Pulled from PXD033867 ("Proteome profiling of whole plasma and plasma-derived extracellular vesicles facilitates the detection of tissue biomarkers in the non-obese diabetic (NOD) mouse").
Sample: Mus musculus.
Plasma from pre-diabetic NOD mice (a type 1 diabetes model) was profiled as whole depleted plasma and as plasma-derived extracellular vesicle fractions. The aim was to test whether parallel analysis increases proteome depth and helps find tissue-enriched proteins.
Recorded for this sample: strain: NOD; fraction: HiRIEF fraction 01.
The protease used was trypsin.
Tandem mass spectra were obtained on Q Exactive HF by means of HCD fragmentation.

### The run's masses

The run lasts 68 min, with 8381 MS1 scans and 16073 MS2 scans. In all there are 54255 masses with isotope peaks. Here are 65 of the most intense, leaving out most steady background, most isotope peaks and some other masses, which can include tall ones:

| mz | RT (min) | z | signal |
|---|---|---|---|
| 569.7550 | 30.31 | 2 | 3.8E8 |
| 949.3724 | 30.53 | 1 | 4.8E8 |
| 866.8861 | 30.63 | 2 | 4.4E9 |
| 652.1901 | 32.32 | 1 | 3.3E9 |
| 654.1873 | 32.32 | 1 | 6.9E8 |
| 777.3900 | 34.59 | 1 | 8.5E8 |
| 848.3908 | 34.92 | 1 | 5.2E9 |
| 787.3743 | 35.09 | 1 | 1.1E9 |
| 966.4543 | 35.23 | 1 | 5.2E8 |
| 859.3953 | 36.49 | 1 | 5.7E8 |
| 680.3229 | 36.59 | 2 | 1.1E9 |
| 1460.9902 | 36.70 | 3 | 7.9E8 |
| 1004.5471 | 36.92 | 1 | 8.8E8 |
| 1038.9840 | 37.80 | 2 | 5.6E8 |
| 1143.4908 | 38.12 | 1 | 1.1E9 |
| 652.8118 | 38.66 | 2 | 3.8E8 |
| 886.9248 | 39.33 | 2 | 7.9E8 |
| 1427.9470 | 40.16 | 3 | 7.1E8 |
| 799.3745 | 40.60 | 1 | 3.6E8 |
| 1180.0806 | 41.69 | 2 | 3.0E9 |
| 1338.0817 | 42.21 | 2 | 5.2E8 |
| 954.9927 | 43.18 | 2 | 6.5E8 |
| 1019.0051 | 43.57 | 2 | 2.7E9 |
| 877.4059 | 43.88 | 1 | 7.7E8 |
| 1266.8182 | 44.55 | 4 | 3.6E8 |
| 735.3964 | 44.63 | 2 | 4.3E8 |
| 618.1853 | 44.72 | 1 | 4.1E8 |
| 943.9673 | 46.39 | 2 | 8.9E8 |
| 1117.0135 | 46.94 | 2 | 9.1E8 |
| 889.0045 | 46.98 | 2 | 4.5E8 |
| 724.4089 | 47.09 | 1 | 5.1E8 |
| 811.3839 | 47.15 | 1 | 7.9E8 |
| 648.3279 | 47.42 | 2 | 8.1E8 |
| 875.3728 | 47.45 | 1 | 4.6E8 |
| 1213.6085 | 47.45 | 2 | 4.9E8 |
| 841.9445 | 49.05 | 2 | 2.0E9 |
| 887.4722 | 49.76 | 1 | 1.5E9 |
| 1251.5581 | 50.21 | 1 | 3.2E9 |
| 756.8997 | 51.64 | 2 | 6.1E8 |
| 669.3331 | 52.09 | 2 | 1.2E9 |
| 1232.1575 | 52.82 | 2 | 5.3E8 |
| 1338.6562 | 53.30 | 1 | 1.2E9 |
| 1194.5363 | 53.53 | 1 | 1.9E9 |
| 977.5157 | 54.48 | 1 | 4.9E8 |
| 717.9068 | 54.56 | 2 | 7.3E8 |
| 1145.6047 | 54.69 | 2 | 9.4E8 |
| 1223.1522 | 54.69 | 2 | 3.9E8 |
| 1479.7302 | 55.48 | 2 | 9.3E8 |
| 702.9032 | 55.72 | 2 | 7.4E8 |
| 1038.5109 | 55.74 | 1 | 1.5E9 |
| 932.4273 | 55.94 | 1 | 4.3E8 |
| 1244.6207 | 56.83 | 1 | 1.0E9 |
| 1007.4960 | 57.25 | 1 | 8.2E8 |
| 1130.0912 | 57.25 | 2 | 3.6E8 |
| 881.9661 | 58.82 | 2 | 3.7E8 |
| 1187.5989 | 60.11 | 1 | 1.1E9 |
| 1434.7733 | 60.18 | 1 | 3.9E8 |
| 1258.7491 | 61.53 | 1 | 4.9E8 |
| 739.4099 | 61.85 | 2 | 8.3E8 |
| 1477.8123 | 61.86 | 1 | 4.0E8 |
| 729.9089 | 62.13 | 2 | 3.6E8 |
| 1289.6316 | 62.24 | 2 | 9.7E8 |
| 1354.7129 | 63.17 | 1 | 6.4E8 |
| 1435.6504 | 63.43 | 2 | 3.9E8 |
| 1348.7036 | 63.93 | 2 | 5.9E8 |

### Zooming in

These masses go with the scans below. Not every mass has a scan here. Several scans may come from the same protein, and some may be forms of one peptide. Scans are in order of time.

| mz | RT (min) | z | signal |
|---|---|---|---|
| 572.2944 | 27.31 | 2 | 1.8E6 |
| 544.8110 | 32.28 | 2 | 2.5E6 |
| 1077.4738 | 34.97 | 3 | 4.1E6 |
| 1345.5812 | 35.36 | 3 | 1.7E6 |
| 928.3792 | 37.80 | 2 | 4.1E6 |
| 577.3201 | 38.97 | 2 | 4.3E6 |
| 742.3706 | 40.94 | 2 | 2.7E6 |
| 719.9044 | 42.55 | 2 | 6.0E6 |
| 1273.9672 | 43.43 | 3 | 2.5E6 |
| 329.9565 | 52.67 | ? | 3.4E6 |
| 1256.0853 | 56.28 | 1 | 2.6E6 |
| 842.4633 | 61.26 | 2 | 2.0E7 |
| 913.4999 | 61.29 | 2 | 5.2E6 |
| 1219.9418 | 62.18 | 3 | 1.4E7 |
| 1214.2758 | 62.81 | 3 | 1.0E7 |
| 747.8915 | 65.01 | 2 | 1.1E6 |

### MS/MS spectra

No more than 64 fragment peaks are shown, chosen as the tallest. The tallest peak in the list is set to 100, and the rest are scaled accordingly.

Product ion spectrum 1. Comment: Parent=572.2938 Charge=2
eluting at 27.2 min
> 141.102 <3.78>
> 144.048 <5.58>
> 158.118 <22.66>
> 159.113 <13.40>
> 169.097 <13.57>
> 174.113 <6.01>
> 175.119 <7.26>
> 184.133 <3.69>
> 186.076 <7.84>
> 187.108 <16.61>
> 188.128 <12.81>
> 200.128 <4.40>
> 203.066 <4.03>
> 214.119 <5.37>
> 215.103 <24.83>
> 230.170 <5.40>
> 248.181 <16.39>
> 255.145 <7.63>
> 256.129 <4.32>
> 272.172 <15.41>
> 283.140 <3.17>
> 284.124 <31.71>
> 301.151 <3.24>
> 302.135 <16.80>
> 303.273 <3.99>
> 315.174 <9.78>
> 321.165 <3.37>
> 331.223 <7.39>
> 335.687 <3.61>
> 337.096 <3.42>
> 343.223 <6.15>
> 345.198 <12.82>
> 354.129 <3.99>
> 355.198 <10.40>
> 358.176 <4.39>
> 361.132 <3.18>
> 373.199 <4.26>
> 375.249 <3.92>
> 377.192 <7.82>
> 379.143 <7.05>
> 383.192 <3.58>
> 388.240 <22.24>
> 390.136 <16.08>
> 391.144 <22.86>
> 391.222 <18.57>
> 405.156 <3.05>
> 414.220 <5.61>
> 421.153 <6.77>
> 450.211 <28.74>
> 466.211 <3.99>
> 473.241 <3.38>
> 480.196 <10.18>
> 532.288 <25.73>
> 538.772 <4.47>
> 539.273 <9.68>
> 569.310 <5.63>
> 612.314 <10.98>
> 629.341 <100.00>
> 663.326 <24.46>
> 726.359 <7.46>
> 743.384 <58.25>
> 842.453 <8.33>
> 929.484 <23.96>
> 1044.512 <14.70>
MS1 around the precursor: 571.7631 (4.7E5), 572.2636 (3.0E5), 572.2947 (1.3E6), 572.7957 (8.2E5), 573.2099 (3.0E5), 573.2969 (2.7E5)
Likeliest peptide: VDSVNPPYPR
Conf.: firm, 99%
Peak identities: [(175.119, "y1"), (187.108, "a2"), (203.066, "internal-DS"), (214.119, "internal-VN"), (215.103, "b2"), (255.145, "y2-17"), (272.172, "y2"), (283.140, "internal-SVN-18"), (284.124, "b3-18"), (301.151, "internal-SVN"), (302.135, "b3"), (315.174, "y5^2+"), (358.176, "internal-PPY"), (383.192, "b4-18"), (532.288, "y4"), (612.314, "y5-17"), (629.341, "y5"), (726.359, "y6-17"), (743.384, "y6"), (842.453, "y7"), (929.484, "y8"), (1044.512, "y9")]

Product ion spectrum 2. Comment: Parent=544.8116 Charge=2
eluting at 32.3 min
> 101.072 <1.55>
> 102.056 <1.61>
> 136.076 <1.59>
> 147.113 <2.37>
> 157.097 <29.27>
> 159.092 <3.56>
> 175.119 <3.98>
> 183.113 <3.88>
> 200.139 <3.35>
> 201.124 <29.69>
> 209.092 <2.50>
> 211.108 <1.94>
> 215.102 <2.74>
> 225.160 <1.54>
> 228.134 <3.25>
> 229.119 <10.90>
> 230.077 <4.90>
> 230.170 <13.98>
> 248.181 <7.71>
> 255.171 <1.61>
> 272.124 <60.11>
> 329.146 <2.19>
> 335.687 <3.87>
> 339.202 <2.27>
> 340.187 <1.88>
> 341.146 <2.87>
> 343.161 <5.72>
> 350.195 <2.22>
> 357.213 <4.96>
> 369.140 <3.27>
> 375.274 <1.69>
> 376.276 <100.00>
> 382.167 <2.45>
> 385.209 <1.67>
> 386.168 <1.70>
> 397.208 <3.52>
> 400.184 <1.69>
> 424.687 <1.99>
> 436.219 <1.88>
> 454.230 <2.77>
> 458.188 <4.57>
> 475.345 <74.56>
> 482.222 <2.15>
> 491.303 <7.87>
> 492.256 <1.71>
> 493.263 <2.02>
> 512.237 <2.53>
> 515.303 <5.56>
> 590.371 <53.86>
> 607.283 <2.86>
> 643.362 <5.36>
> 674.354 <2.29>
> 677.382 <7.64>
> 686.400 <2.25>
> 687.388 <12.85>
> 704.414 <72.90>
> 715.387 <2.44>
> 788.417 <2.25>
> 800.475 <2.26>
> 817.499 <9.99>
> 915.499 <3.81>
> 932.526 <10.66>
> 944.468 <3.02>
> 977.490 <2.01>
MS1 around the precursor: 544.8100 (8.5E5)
Likeliest peptide: GVDLNDVK[TMT6plex]
Conf.: firm, 99%
Peak identities: [(157.097, "b2"), (200.139, "internal-LN-28"), (201.124, "internal-DL-28"), (215.102, "internal-VD"), (228.134, "internal-LN"), (229.119, "internal-DL"), (230.077, "internal-ND"), (230.170, "cleaved tag"), (272.124, "b3"), (329.146, "internal-NDV"), (343.161, "internal-DLN"), (357.213, "a4"), (376.276, "y1"), (385.209, "b4"), (458.188, "internal-DLND"), (475.345, "y2"), (482.222, "b5-17"), (590.371, "y3"), (686.400, "y4-18"), (687.388, "y4-17"), (704.414, "y4"), (800.475, "y5-17"), (817.499, "y5"), (915.499, "y6-17"), (932.526, "y6")]

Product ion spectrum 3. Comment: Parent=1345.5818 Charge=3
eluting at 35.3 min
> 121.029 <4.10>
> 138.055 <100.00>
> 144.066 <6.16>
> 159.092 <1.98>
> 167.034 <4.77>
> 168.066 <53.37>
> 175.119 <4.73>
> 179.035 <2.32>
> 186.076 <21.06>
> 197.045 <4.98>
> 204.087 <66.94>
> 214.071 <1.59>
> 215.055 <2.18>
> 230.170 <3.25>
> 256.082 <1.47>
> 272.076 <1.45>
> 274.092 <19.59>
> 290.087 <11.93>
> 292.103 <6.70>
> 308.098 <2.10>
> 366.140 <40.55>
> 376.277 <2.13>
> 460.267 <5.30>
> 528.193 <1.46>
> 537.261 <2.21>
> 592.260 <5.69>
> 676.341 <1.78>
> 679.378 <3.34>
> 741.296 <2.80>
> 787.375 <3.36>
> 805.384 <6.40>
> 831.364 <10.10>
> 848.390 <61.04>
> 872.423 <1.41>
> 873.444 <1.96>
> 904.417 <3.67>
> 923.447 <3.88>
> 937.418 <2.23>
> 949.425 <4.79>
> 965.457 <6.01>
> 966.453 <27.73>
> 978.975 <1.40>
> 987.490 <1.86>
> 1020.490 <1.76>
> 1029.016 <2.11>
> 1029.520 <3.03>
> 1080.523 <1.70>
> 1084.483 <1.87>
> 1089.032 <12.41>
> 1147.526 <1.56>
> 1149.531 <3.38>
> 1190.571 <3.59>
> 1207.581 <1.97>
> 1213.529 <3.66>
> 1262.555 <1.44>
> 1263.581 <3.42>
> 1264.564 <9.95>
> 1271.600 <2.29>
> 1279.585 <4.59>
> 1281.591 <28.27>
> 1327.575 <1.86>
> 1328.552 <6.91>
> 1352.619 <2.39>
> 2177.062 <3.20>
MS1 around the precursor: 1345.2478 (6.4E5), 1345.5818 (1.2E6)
Likeliest peptide: no confident match

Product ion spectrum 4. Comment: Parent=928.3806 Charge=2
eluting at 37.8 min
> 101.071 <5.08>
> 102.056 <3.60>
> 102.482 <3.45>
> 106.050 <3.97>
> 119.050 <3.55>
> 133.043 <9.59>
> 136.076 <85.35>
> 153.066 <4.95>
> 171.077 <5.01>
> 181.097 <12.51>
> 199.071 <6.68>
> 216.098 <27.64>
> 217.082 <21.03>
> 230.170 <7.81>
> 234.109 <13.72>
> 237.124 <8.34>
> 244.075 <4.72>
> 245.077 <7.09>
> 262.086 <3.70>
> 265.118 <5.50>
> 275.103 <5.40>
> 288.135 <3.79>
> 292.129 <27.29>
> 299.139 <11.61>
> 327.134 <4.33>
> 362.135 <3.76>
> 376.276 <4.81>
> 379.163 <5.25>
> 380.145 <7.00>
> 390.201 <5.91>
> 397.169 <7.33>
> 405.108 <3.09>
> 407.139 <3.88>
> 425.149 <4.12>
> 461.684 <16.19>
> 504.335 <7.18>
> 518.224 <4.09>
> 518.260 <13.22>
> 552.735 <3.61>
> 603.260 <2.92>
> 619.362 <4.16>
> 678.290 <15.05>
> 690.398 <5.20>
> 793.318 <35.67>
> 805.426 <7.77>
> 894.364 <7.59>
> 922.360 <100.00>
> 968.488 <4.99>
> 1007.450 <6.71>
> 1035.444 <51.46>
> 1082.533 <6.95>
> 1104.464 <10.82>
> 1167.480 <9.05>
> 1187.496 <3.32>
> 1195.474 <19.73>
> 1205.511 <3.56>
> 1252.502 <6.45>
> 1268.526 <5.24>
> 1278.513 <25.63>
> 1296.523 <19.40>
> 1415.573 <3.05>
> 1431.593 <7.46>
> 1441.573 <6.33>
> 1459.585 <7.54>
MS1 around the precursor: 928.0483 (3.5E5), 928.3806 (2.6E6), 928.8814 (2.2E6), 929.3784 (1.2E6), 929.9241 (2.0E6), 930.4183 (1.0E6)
Likeliest peptide: [TMT6plex]-C[Carbamidomethyl]QC[Carbamidomethyl]DELC[Carbamidomethyl]TYYQS
Conf.: firm, 99%
Peak identities: [(101.071, "immonium Q"), (102.056, "immonium E"), (106.050, "y1"), (133.043, "immonium C(cam)"), (136.076, "immonium Y"), (216.098, "y2-18"), (217.082, "y2-17"), (230.170, "cleaved tag"), (234.109, "y2"), (237.124, "internal-TY-28"), (244.075, "internal-C[Carbamidomethyl]T-18"), (245.077, "internal-DE"), (262.086, "internal-C[Carbamidomethyl]T"), (265.118, "internal-TY"), (292.129, "internal-YQ"), (299.139, "internal-YY-28"), (327.134, "internal-YY"), (379.163, "y3-18"), (380.145, "y3-17"), (390.201, "b1"), (397.169, "y3"), (405.108, "internal-C[Carbamidomethyl]DE"), (407.139, "internal-C[Carbamidomethyl]TY-18"), (425.149, "internal-C[Carbamidomethyl]TY"), (518.260, "b2"), (678.290, "b3"), (793.318, "b4"), (894.364, "a5"), (922.360, "b5"), (1007.450, "a6"), (1035.444, "b6"), (1167.480, "a7"), (1195.474, "b7"), (1268.526, "a8"), (1278.513, "b8-18"), (1296.523, "b8"), (1431.593, "a9"), (1441.573, "b9-18"), (1459.585, "b9")]

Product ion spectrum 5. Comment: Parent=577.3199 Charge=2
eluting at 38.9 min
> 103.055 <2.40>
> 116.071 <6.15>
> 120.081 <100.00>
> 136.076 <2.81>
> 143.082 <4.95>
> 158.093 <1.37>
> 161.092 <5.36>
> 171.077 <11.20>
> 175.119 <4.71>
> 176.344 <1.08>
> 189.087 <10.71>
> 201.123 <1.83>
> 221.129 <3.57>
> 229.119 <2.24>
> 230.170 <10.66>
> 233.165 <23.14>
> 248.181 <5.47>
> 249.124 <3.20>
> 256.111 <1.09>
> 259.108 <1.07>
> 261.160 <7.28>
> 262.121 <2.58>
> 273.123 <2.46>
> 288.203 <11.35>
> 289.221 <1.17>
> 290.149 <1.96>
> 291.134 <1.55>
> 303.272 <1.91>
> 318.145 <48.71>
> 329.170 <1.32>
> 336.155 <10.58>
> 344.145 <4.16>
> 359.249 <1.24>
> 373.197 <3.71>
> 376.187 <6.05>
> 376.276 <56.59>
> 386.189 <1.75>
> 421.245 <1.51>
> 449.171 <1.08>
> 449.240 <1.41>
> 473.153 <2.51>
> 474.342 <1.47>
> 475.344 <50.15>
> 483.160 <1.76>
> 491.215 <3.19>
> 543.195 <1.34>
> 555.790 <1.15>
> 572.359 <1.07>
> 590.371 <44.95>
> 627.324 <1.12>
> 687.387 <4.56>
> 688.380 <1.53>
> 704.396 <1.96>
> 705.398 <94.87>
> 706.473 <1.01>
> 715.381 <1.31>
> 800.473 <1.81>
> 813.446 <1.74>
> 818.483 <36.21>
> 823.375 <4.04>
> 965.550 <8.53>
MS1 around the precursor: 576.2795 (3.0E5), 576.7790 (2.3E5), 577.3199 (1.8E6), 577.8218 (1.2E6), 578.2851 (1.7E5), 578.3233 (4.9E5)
Likeliest peptide: STFLDDVK[TMT6plex]
Conf.: firm, 99%
Peak identities: [(120.081, "immonium F"), (161.092, "a2"), (171.077, "b2-18"), (189.087, "b2"), (201.123, "internal-LD-28"), (221.129, "internal-TF-28"), (229.119, "internal-LD"), (230.170, "cleaved tag"), (233.165, "internal-FL-28"), (249.124, "internal-TF"), (261.160, "internal-FL"), (318.145, "b3-18"), (336.155, "b3"), (344.145, "internal-LDD"), (359.249, "y1-17"), (376.187, "internal-FLD"), (376.276, "y1"), (421.245, "a4"), (449.240, "b4"), (475.344, "y2"), (491.215, "internal-FLDD"), (572.359, "y3-18"), (590.371, "y3"), (687.387, "y4-18"), (705.398, "y4"), (800.473, "y5-18"), (818.483, "y5"), (965.550, "y6")]

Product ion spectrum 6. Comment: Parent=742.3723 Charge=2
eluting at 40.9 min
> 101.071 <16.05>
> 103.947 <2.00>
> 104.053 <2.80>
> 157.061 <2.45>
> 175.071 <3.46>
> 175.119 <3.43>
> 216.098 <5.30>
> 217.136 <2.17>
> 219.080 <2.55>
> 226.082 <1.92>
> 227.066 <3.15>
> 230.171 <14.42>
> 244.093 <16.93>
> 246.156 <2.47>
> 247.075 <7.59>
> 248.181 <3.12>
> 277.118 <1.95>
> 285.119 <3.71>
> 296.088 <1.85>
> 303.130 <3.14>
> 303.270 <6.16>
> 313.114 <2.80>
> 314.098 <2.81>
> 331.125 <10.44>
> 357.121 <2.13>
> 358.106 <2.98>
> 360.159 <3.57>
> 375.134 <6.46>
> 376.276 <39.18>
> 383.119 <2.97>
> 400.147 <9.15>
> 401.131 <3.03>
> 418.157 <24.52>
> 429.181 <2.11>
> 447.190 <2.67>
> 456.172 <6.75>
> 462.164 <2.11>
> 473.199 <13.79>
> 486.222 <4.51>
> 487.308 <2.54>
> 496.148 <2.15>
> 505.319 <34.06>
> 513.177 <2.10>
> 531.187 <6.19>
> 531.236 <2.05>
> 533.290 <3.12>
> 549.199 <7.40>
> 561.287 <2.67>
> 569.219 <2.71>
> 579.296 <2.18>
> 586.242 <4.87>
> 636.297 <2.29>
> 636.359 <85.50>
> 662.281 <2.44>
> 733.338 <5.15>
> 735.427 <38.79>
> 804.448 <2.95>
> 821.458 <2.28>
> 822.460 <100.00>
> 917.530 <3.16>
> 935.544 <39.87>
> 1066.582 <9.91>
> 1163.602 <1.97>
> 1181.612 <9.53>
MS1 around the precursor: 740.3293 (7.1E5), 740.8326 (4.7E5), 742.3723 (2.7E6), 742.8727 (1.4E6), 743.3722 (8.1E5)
Likeliest peptide: SSQDMLSVMEK[TMT6plex]
Conf.: firm, 99%
Peak identities: [(101.071, "immonium Q"), (104.053, "immonium M"), (157.061, "b2-18"), (175.071, "b2"), (216.098, "internal-SQ"), (219.080, "internal-DM-28"), (230.171, "cleaved tag"), (244.093, "internal-QD"), (247.075, "internal-DM"), (285.119, "b3-18"), (303.130, "b3"), (313.114, "internal-SQD-18"), (331.125, "internal-SQD"), (360.159, "internal-DML"), (375.134, "internal-QDM"), (376.276, "y1"), (400.147, "b4-18"), (401.131, "b4-17"), (418.157, "b4"), (447.190, "internal-DMLS"), (462.164, "internal-SQDM"), (487.308, "y2-18"), (505.319, "y2"), (531.187, "b5-18"), (549.199, "b5"), (636.359, "y3"), (662.281, "b6"), (735.427, "y4"), (804.448, "y5-18"), (822.460, "y5"), (917.530, "y6-18"), (935.544, "y6"), (1066.582, "y7"), (1163.602, "y8-18"), (1181.612, "y8")]

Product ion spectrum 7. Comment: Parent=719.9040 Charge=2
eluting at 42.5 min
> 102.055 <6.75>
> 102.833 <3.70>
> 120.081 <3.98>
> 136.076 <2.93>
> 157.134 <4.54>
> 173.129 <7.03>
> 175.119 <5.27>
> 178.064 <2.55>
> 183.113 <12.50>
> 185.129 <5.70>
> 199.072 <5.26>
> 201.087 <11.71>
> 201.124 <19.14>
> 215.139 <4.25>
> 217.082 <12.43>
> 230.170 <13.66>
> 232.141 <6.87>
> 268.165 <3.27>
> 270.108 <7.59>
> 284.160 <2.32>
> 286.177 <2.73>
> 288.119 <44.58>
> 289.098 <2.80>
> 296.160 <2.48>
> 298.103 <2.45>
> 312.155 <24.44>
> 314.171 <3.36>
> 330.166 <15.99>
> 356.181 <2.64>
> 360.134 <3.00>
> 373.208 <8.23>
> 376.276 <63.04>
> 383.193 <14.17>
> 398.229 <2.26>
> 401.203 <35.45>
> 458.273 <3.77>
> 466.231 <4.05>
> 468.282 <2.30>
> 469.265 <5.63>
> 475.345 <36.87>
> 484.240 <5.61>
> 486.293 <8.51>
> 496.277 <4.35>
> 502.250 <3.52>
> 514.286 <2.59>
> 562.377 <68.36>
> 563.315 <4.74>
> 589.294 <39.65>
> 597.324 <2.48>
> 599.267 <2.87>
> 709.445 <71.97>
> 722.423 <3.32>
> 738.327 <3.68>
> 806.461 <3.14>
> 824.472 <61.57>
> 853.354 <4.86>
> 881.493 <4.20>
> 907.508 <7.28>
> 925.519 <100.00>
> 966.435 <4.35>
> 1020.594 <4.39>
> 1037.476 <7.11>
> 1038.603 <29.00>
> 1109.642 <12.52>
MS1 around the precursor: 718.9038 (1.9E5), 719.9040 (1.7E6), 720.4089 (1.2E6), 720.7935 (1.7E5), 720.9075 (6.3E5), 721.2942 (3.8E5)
Likeliest peptide: LSEALTDFSVK[TMT6plex]
Conf.: firm, 99%
Peak identities: [(102.055, "immonium E"), (120.081, "immonium F"), (157.134, "internal-AL-28"), (173.129, "a2"), (183.113, "b2-18"), (185.129, "internal-AL"), (199.072, "internal-SE-18"), (201.087, "internal-EA"), (201.124, "b2"), (215.139, "internal-LT"), (217.082, "internal-SE"), (230.170, "cleaved tag"), (268.165, "internal-ALT-18"), (270.108, "internal-SEA-18"), (286.177, "internal-ALT"), (288.119, "internal-SEA"), (296.160, "internal-EAL-18"), (312.155, "b3-18"), (314.171, "internal-EAL"), (330.166, "b3"), (373.208, "a4"), (376.276, "y1"), (383.193, "b4-18"), (401.203, "b4"), (475.345, "y2"), (486.293, "a5"), (496.277, "b5-18"), (514.286, "b5"), (562.377, "y3"), (597.324, "b6-18"), (709.445, "y4"), (806.461, "y5-18"), (824.472, "y5"), (907.508, "y6-18"), (925.519, "y6"), (1020.594, "y7-18"), (1038.603, "y7"), (1109.642, "y8")]

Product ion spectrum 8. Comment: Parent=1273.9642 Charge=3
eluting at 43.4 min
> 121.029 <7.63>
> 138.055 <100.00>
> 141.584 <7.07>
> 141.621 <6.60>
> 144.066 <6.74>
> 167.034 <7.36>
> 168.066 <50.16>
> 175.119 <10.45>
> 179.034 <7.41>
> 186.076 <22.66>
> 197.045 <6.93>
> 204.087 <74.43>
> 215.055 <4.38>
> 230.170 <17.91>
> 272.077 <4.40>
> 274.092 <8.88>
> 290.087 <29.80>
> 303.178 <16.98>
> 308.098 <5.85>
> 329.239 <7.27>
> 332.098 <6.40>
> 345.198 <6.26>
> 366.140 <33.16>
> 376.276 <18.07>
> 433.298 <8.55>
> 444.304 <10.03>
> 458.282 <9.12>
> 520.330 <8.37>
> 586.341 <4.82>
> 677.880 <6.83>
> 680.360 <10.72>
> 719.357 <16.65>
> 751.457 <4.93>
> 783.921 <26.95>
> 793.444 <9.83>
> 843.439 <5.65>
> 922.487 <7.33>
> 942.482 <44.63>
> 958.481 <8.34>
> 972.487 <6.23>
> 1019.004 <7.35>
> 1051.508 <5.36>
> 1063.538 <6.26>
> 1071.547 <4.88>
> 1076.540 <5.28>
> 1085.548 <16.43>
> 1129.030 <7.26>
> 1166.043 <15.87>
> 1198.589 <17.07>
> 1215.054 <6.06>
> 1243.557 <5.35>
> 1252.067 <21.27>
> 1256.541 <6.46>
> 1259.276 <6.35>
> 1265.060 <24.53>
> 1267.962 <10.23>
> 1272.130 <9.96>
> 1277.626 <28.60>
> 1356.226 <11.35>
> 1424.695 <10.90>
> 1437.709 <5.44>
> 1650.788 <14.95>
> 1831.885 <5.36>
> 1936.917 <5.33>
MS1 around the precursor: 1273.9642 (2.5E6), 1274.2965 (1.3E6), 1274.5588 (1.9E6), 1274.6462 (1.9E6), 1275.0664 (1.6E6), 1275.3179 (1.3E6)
Likeliest peptide: [TMT6plex]-VEQQEEILRPDTTDQGTPEFPEEELC[Carbamidomethyl]SGK[TMT6plex]
Conf.: firm, 99%
Peak identities: [(230.170, "cleaved tag"), (329.239, "b1"), (376.276, "y1"), (433.298, "y2"), (458.282, "b2"), (520.330, "y3"), (586.341, "b3"), (677.880, "b9^2+"), (680.360, "y4"), (783.921, "b11^2+"), (793.444, "y5"), (843.439, "b5"), (922.487, "y6"), (942.482, "b14^2+"), (972.487, "b6"), (1076.540, "b17-18^2+"), (1198.589, "b19^2+"), (1267.962, "parent-18^3+"), (1272.130, "b20^2+"), (1277.626, "y9"), (1424.695, "y10"), (1650.788, "y12"), (1936.917, "y15")]

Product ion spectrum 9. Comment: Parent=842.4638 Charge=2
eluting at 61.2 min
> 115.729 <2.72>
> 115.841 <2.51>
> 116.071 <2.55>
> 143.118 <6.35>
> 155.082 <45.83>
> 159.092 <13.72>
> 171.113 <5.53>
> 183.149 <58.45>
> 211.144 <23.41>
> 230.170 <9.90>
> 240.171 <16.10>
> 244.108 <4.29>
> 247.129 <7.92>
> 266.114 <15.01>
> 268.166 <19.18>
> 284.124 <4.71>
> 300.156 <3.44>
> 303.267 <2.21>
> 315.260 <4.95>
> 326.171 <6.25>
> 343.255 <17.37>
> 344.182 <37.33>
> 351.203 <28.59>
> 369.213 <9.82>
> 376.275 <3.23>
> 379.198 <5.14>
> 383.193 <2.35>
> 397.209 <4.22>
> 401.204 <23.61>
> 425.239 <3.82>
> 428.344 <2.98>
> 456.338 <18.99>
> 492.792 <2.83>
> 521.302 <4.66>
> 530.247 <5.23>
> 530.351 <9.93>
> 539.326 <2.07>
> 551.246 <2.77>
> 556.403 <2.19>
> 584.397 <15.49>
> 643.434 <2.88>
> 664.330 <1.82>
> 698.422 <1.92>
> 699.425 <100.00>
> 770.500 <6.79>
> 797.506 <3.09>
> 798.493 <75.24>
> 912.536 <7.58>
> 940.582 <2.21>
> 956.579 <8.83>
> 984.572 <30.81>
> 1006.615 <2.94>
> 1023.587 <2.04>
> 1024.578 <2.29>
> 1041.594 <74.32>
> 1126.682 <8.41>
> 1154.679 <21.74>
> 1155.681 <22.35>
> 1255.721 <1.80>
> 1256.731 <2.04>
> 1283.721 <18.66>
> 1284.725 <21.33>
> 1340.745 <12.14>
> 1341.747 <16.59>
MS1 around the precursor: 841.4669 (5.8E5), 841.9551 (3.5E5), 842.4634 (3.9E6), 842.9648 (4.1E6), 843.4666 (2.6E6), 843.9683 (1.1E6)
Likeliest peptide: [TMT6plex]-LIQDVWGIEGPID
Conf.: firm, 99%
Peak identities: [(143.118, "internal-GI-28"), (155.082, "internal-GP"), (159.092, "immonium W"), (171.113, "internal-GI"), (183.149, "internal-PI-28"), (211.144, "internal-PI"), (230.170, "cleaved tag"), (244.108, "internal-WG"), (247.129, "y2"), (266.114, "internal-EGP-18"), (268.166, "internal-GPI"), (284.124, "internal-EGP"), (300.156, "internal-GIE"), (315.260, "a1"), (326.171, "y3-18"), (343.255, "b1"), (344.182, "y3"), (383.193, "y4-18"), (397.209, "internal-IEGP"), (401.204, "y4"), (428.344, "a2"), (456.338, "b2"), (530.247, "y5"), (556.403, "a3"), (584.397, "b3"), (699.425, "b4"), (770.500, "a5"), (798.493, "b5"), (956.579, "a6"), (984.572, "b6"), (1023.587, "b7-18"), (1041.594, "b7"), (1126.682, "a8"), (1154.679, "b8"), (1155.681, "b8 M+1"), (1255.721, "a9"), (1256.731, "a9 M+1"), (1283.721, "b9"), (1284.725, "b9 M+1"), (1340.745, "b10"), (1341.747, "b10 M+1")]

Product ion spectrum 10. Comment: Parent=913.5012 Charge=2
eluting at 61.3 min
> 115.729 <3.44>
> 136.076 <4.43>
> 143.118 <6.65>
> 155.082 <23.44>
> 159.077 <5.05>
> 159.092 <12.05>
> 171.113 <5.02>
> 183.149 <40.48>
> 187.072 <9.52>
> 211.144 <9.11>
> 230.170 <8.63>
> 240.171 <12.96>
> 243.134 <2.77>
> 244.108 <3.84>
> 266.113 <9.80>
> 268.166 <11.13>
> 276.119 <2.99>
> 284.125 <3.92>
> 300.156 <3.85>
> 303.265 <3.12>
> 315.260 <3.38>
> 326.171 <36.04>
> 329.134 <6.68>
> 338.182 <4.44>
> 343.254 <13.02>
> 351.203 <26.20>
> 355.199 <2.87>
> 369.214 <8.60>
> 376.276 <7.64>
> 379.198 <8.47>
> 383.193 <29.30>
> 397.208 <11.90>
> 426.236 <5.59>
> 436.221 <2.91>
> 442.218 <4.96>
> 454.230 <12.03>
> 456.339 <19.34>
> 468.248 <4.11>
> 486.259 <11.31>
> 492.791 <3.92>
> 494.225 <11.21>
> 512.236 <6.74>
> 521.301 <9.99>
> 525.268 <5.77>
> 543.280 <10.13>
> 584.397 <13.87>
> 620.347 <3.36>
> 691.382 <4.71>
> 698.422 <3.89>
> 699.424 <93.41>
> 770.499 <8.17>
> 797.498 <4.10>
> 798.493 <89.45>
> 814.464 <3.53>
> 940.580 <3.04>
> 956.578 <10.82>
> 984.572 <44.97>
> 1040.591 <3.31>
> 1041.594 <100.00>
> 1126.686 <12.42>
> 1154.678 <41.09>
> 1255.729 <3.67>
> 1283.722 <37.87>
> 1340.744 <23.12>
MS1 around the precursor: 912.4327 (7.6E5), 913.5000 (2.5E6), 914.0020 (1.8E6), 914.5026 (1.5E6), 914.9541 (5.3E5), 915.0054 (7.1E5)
Relative to scan 9, the neutral mass is about 142.07 Da heavier. The two peak together, so the shorter may have broken off the longer in the ion source. Recurring here: that scan's b3, b4, b5, b6, b7, b8, b9 and b10. Moved by the same mass: that scan's y3 to 486.259 (y5 here), y4 to 543.280 (y6 here).
Likeliest peptide: [TMT6plex]-LIQDVWGIEGPIDAA
Conf.: firm, 99%
Peak identities: [(143.118, "internal-GI-28"), (155.082, "internal-GP"), (159.077, "internal-EG-28"), (159.092, "immonium W"), (171.113, "internal-GI"), (183.149, "internal-PI-28"), (187.072, "internal-EG"), (211.144, "internal-PI"), (230.170, "cleaved tag"), (243.134, "internal-IE"), (244.108, "internal-WG"), (266.113, "internal-EGP-18"), (268.166, "internal-GPI"), (276.119, "y3"), (284.125, "internal-EGP"), (300.156, "internal-GIE"), (315.260, "a1"), (326.171, "internal-PID"), (343.254, "b1"), (383.193, "internal-GPID"), (397.208, "internal-IEGP"), (456.339, "b2"), (468.248, "y5-18"), (486.259, "y5"), (525.268, "y6-18"), (543.280, "y6"), (584.397, "b3"), (699.424, "b4"), (770.499, "a5"), (798.493, "b5"), (956.578, "a6"), (984.572, "b6"), (1041.594, "b7"), (1126.686, "a8"), (1154.678, "b8"), (1255.729, "a9"), (1283.722, "b9"), (1340.744, "b10")]

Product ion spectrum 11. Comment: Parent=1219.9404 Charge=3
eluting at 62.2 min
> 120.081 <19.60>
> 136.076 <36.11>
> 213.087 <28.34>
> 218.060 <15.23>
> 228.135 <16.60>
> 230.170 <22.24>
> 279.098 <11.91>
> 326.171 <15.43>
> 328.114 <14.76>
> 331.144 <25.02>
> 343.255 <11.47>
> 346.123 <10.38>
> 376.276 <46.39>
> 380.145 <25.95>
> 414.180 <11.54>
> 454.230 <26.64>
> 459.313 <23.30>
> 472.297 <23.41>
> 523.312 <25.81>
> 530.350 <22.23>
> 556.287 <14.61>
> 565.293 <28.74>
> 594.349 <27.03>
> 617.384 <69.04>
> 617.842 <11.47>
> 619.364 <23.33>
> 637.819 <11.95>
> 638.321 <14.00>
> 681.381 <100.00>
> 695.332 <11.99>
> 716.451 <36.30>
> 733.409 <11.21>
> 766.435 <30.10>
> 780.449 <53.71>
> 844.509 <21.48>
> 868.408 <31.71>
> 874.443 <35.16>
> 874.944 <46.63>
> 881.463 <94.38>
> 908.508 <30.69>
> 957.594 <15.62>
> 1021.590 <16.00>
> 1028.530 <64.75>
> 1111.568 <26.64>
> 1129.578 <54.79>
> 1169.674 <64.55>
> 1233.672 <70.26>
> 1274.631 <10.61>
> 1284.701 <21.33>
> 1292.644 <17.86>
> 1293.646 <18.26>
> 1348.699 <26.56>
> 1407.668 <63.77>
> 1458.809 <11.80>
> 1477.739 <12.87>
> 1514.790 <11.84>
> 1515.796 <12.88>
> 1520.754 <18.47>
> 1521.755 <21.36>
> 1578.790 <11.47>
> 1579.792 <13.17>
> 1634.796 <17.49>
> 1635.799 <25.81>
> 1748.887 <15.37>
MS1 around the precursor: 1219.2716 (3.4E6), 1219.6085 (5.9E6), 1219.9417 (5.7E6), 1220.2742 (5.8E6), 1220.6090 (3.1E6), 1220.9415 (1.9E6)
Likeliest peptide: [TMT6plex]-LEFFDFTYDLNLC[Carbamidomethyl]GLTEDPDLQVSAM[Oxidation]K[TMT6plex] via the M+2 peak
Conf.: firm, 99%
Peak identities: [(120.081, "immonium F"), (136.076, "immonium Y"), (213.087, "internal-DP"), (218.060, "internal-C[Carbamidomethyl]G"), (228.135, "internal-LN"), (230.170, "cleaved tag"), (279.098, "internal-YD"), (326.171, "internal-PDL"), (328.114, "internal-DPD"), (331.144, "internal-LC[Carbamidomethyl]G"), (343.255, "b1"), (346.123, "internal-TED"), (376.276, "y1"), (380.145, "internal-TYD"), (454.230, "internal-PDLQ"), (459.313, "y2-64"), (472.297, "b2"), (523.312, "y2"), (530.350, "y3-64"), (594.349, "y3"), (617.384, "y4-64"), (619.364, "b3"), (681.381, "y4"), (716.451, "y5-64"), (766.435, "b4"), (780.449, "y5"), (844.509, "y6-64"), (874.944, "y14^2+"), (881.463, "b5"), (908.508, "y6"), (957.594, "y7-64"), (1021.590, "y7"), (1028.530, "b6"), (1111.568, "b7-18"), (1129.578, "b7"), (1169.674, "y9-64"), (1233.672, "y9"), (1274.631, "b8-18"), (1284.701, "y10-64"), (1292.644, "b8"), (1293.646, "b8 M+1"), (1348.699, "y10"), (1407.668, "b9"), (1477.739, "y11"), (1514.790, "y12-64"), (1515.796, "y12-64 M+1"), (1520.754, "b10"), (1521.755, "b10 M+1"), (1578.790, "y12"), (1579.792, "y12 M+1"), (1634.796, "b11"), (1635.799, "b11 M+1"), (1748.887, "y14")]

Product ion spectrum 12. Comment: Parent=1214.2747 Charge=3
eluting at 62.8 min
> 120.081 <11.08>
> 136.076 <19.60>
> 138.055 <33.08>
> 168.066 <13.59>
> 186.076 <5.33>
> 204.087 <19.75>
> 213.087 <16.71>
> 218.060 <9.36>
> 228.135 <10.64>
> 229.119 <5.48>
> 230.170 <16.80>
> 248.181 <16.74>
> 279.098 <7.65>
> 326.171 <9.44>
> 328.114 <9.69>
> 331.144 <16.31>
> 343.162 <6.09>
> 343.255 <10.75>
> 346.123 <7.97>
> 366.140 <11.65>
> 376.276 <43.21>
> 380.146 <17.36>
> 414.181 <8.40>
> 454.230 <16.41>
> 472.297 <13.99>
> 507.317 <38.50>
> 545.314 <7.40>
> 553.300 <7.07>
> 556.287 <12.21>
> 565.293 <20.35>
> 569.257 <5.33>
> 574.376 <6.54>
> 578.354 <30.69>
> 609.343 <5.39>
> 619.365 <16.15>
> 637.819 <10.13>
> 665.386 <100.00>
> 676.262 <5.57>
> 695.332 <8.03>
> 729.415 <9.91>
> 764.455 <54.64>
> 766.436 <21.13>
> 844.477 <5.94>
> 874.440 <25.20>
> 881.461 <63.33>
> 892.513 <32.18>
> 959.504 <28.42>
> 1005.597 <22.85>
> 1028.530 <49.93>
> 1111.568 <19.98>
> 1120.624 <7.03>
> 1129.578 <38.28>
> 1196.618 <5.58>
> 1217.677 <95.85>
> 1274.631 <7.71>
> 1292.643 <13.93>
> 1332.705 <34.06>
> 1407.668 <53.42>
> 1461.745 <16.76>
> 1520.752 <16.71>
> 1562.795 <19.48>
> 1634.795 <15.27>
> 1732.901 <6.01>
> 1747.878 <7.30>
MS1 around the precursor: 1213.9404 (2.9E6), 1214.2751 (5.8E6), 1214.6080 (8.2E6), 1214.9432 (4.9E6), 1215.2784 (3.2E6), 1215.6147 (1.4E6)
Likeliest peptide: [TMT6plex]-LEFFDFTYDLNLC[Carbamidomethyl]GLTEDPDLQVSAMK[TMT6plex] via the M+1 peak
Conf.: firm, 99%
Peak identities: [(120.081, "immonium F"), (136.076, "immonium Y"), (213.087, "internal-DP"), (218.060, "internal-C[Carbamidomethyl]G"), (228.135, "internal-LN"), (229.119, "internal-DL"), (230.170, "cleaved tag"), (279.098, "internal-YD"), (326.171, "internal-PDL"), (328.114, "internal-DPD"), (331.144, "internal-LC[Carbamidomethyl]G"), (343.162, "internal-DLN"), (343.255, "b1"), (346.123, "internal-TED"), (376.276, "y1"), (380.146, "internal-TYD"), (454.230, "internal-PDLQ"), (472.297, "b2"), (507.317, "y2"), (553.300, "internal-PDLQV"), (578.354, "y3"), (609.343, "y9^2+"), (619.365, "b3"), (665.386, "y4"), (764.455, "y5"), (766.436, "b4"), (881.461, "b5"), (892.513, "y6"), (1005.597, "y7"), (1028.530, "b6"), (1111.568, "b7-18"), (1120.624, "y8"), (1129.578, "b7"), (1217.677, "y9"), (1274.631, "b8-18"), (1292.643, "b8"), (1332.705, "y10"), (1407.668, "b9"), (1461.745, "y11"), (1520.752, "b10"), (1562.795, "y12"), (1634.795, "b11"), (1732.901, "y14"), (1747.878, "b12")]

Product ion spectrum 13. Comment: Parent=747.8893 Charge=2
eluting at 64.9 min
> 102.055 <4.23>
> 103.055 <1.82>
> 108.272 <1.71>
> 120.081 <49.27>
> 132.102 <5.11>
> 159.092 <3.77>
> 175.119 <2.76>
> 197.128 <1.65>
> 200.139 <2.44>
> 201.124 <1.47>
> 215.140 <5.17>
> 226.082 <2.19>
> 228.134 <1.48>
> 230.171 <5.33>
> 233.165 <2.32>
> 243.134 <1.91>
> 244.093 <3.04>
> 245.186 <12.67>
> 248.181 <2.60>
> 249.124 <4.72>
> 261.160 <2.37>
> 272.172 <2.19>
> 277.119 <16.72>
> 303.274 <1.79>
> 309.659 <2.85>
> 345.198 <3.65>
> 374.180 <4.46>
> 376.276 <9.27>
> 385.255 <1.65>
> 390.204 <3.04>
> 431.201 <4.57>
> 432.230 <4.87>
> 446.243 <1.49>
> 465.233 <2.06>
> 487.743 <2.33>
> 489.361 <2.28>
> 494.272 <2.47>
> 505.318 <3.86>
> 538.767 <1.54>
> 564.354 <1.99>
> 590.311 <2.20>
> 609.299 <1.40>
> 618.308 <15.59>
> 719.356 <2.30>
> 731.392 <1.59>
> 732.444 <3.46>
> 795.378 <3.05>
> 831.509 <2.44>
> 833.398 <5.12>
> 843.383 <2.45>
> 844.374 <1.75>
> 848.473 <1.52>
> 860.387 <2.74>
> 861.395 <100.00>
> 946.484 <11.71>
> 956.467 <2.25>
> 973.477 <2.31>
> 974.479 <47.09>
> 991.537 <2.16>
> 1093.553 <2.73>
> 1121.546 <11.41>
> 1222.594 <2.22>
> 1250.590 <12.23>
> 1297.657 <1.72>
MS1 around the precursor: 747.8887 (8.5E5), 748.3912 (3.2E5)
Likeliest peptide: [TMT6plex]-DSWENIFELL
Conf.: firm, 99%
Peak identities: [(102.055, "immonium E"), (120.081, "immonium F"), (132.102, "y1"), (159.092, "immonium W"), (200.139, "internal-NI-28"), (215.140, "internal-EL-28"), (226.082, "internal-EN-18"), (228.134, "internal-NI"), (230.171, "cleaved tag"), (233.165, "internal-IF-28"), (243.134, "internal-EL"), (244.093, "internal-EN"), (245.186, "y2"), (249.124, "internal-FE-28"), (261.160, "internal-IF"), (277.119, "internal-FE"), (345.198, "b1"), (390.204, "internal-IFE"), (432.230, "b2"), (590.311, "a3"), (618.308, "b3"), (731.392, "y6-17"), (833.398, "a5"), (843.383, "b5-18"), (844.374, "b5-17"), (861.395, "b5"), (946.484, "a6"), (956.467, "b6-18"), (974.479, "b6"), (1093.553, "a7"), (1121.546, "b7"), (1222.594, "a8"), (1250.590, "b8")]

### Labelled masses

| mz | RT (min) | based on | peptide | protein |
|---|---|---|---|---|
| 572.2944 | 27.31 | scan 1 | VDSVNPPYPR | Vtn |
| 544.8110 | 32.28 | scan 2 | GVDLNDVK[TMT6plex] | C9 |
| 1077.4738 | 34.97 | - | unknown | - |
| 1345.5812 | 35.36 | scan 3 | unknown | - |
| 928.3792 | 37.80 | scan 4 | [TMT6plex]-C[Carbamidomethyl]QC[Carbamidomethyl]DELC[Carbamidomethyl]TYYQS | Vtn |
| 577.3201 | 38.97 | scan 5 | STFLDDVK[TMT6plex] | C9 |
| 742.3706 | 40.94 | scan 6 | SSQDMLSVMEK[TMT6plex] | Serping1 |
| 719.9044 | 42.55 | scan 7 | LSEALTDFSVK[TMT6plex] | Serping1 |
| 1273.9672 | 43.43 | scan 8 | [TMT6plex]-VEQQEEILRPDTTDQGTPEFPEEELC[Carbamidomethyl]SGK[TMT6plex] | Vtn |
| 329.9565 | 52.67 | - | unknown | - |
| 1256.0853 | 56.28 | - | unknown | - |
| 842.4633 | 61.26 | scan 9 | [TMT6plex]-LIQDVWGIEGPID | Vtn |
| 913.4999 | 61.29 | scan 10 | [TMT6plex]-LIQDVWGIEGPIDAA | Vtn |
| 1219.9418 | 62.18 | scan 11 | [TMT6plex]-LEFFDFTYDLNLC[Carbamidomethyl]GLTEDPDLQVSAM[Oxidation]K[TMT6plex] via the M+2 peak | Serping1 |
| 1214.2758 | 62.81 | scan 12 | [TMT6plex]-LEFFDFTYDLNLC[Carbamidomethyl]GLTEDPDLQVSAMK[TMT6plex] via the M+1 peak | Serping1 |
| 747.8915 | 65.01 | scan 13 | [TMT6plex]-DSWENIFELL | Vtn |

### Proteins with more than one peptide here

- Scans 1, 4, 8, 9, 10 and 13: 6 peptides of Vitronectin (Vtn, P29788). These scans cover residues 38-49, 130-158, 194-208, 310-319 and 455-464 of its 478 residues.
- Scans 2 and 5: 2 peptides of Complement component C9 (C9, P06683). These scans cover residues 315-322 and 369-376 of its 548 residues.
- Scans 6, 7, 11 and 12: 3 peptides of Plasma protease C1 inhibitor (Serping1, P97290). These scans cover residues 147-157 and 409-446 of its 504 residues.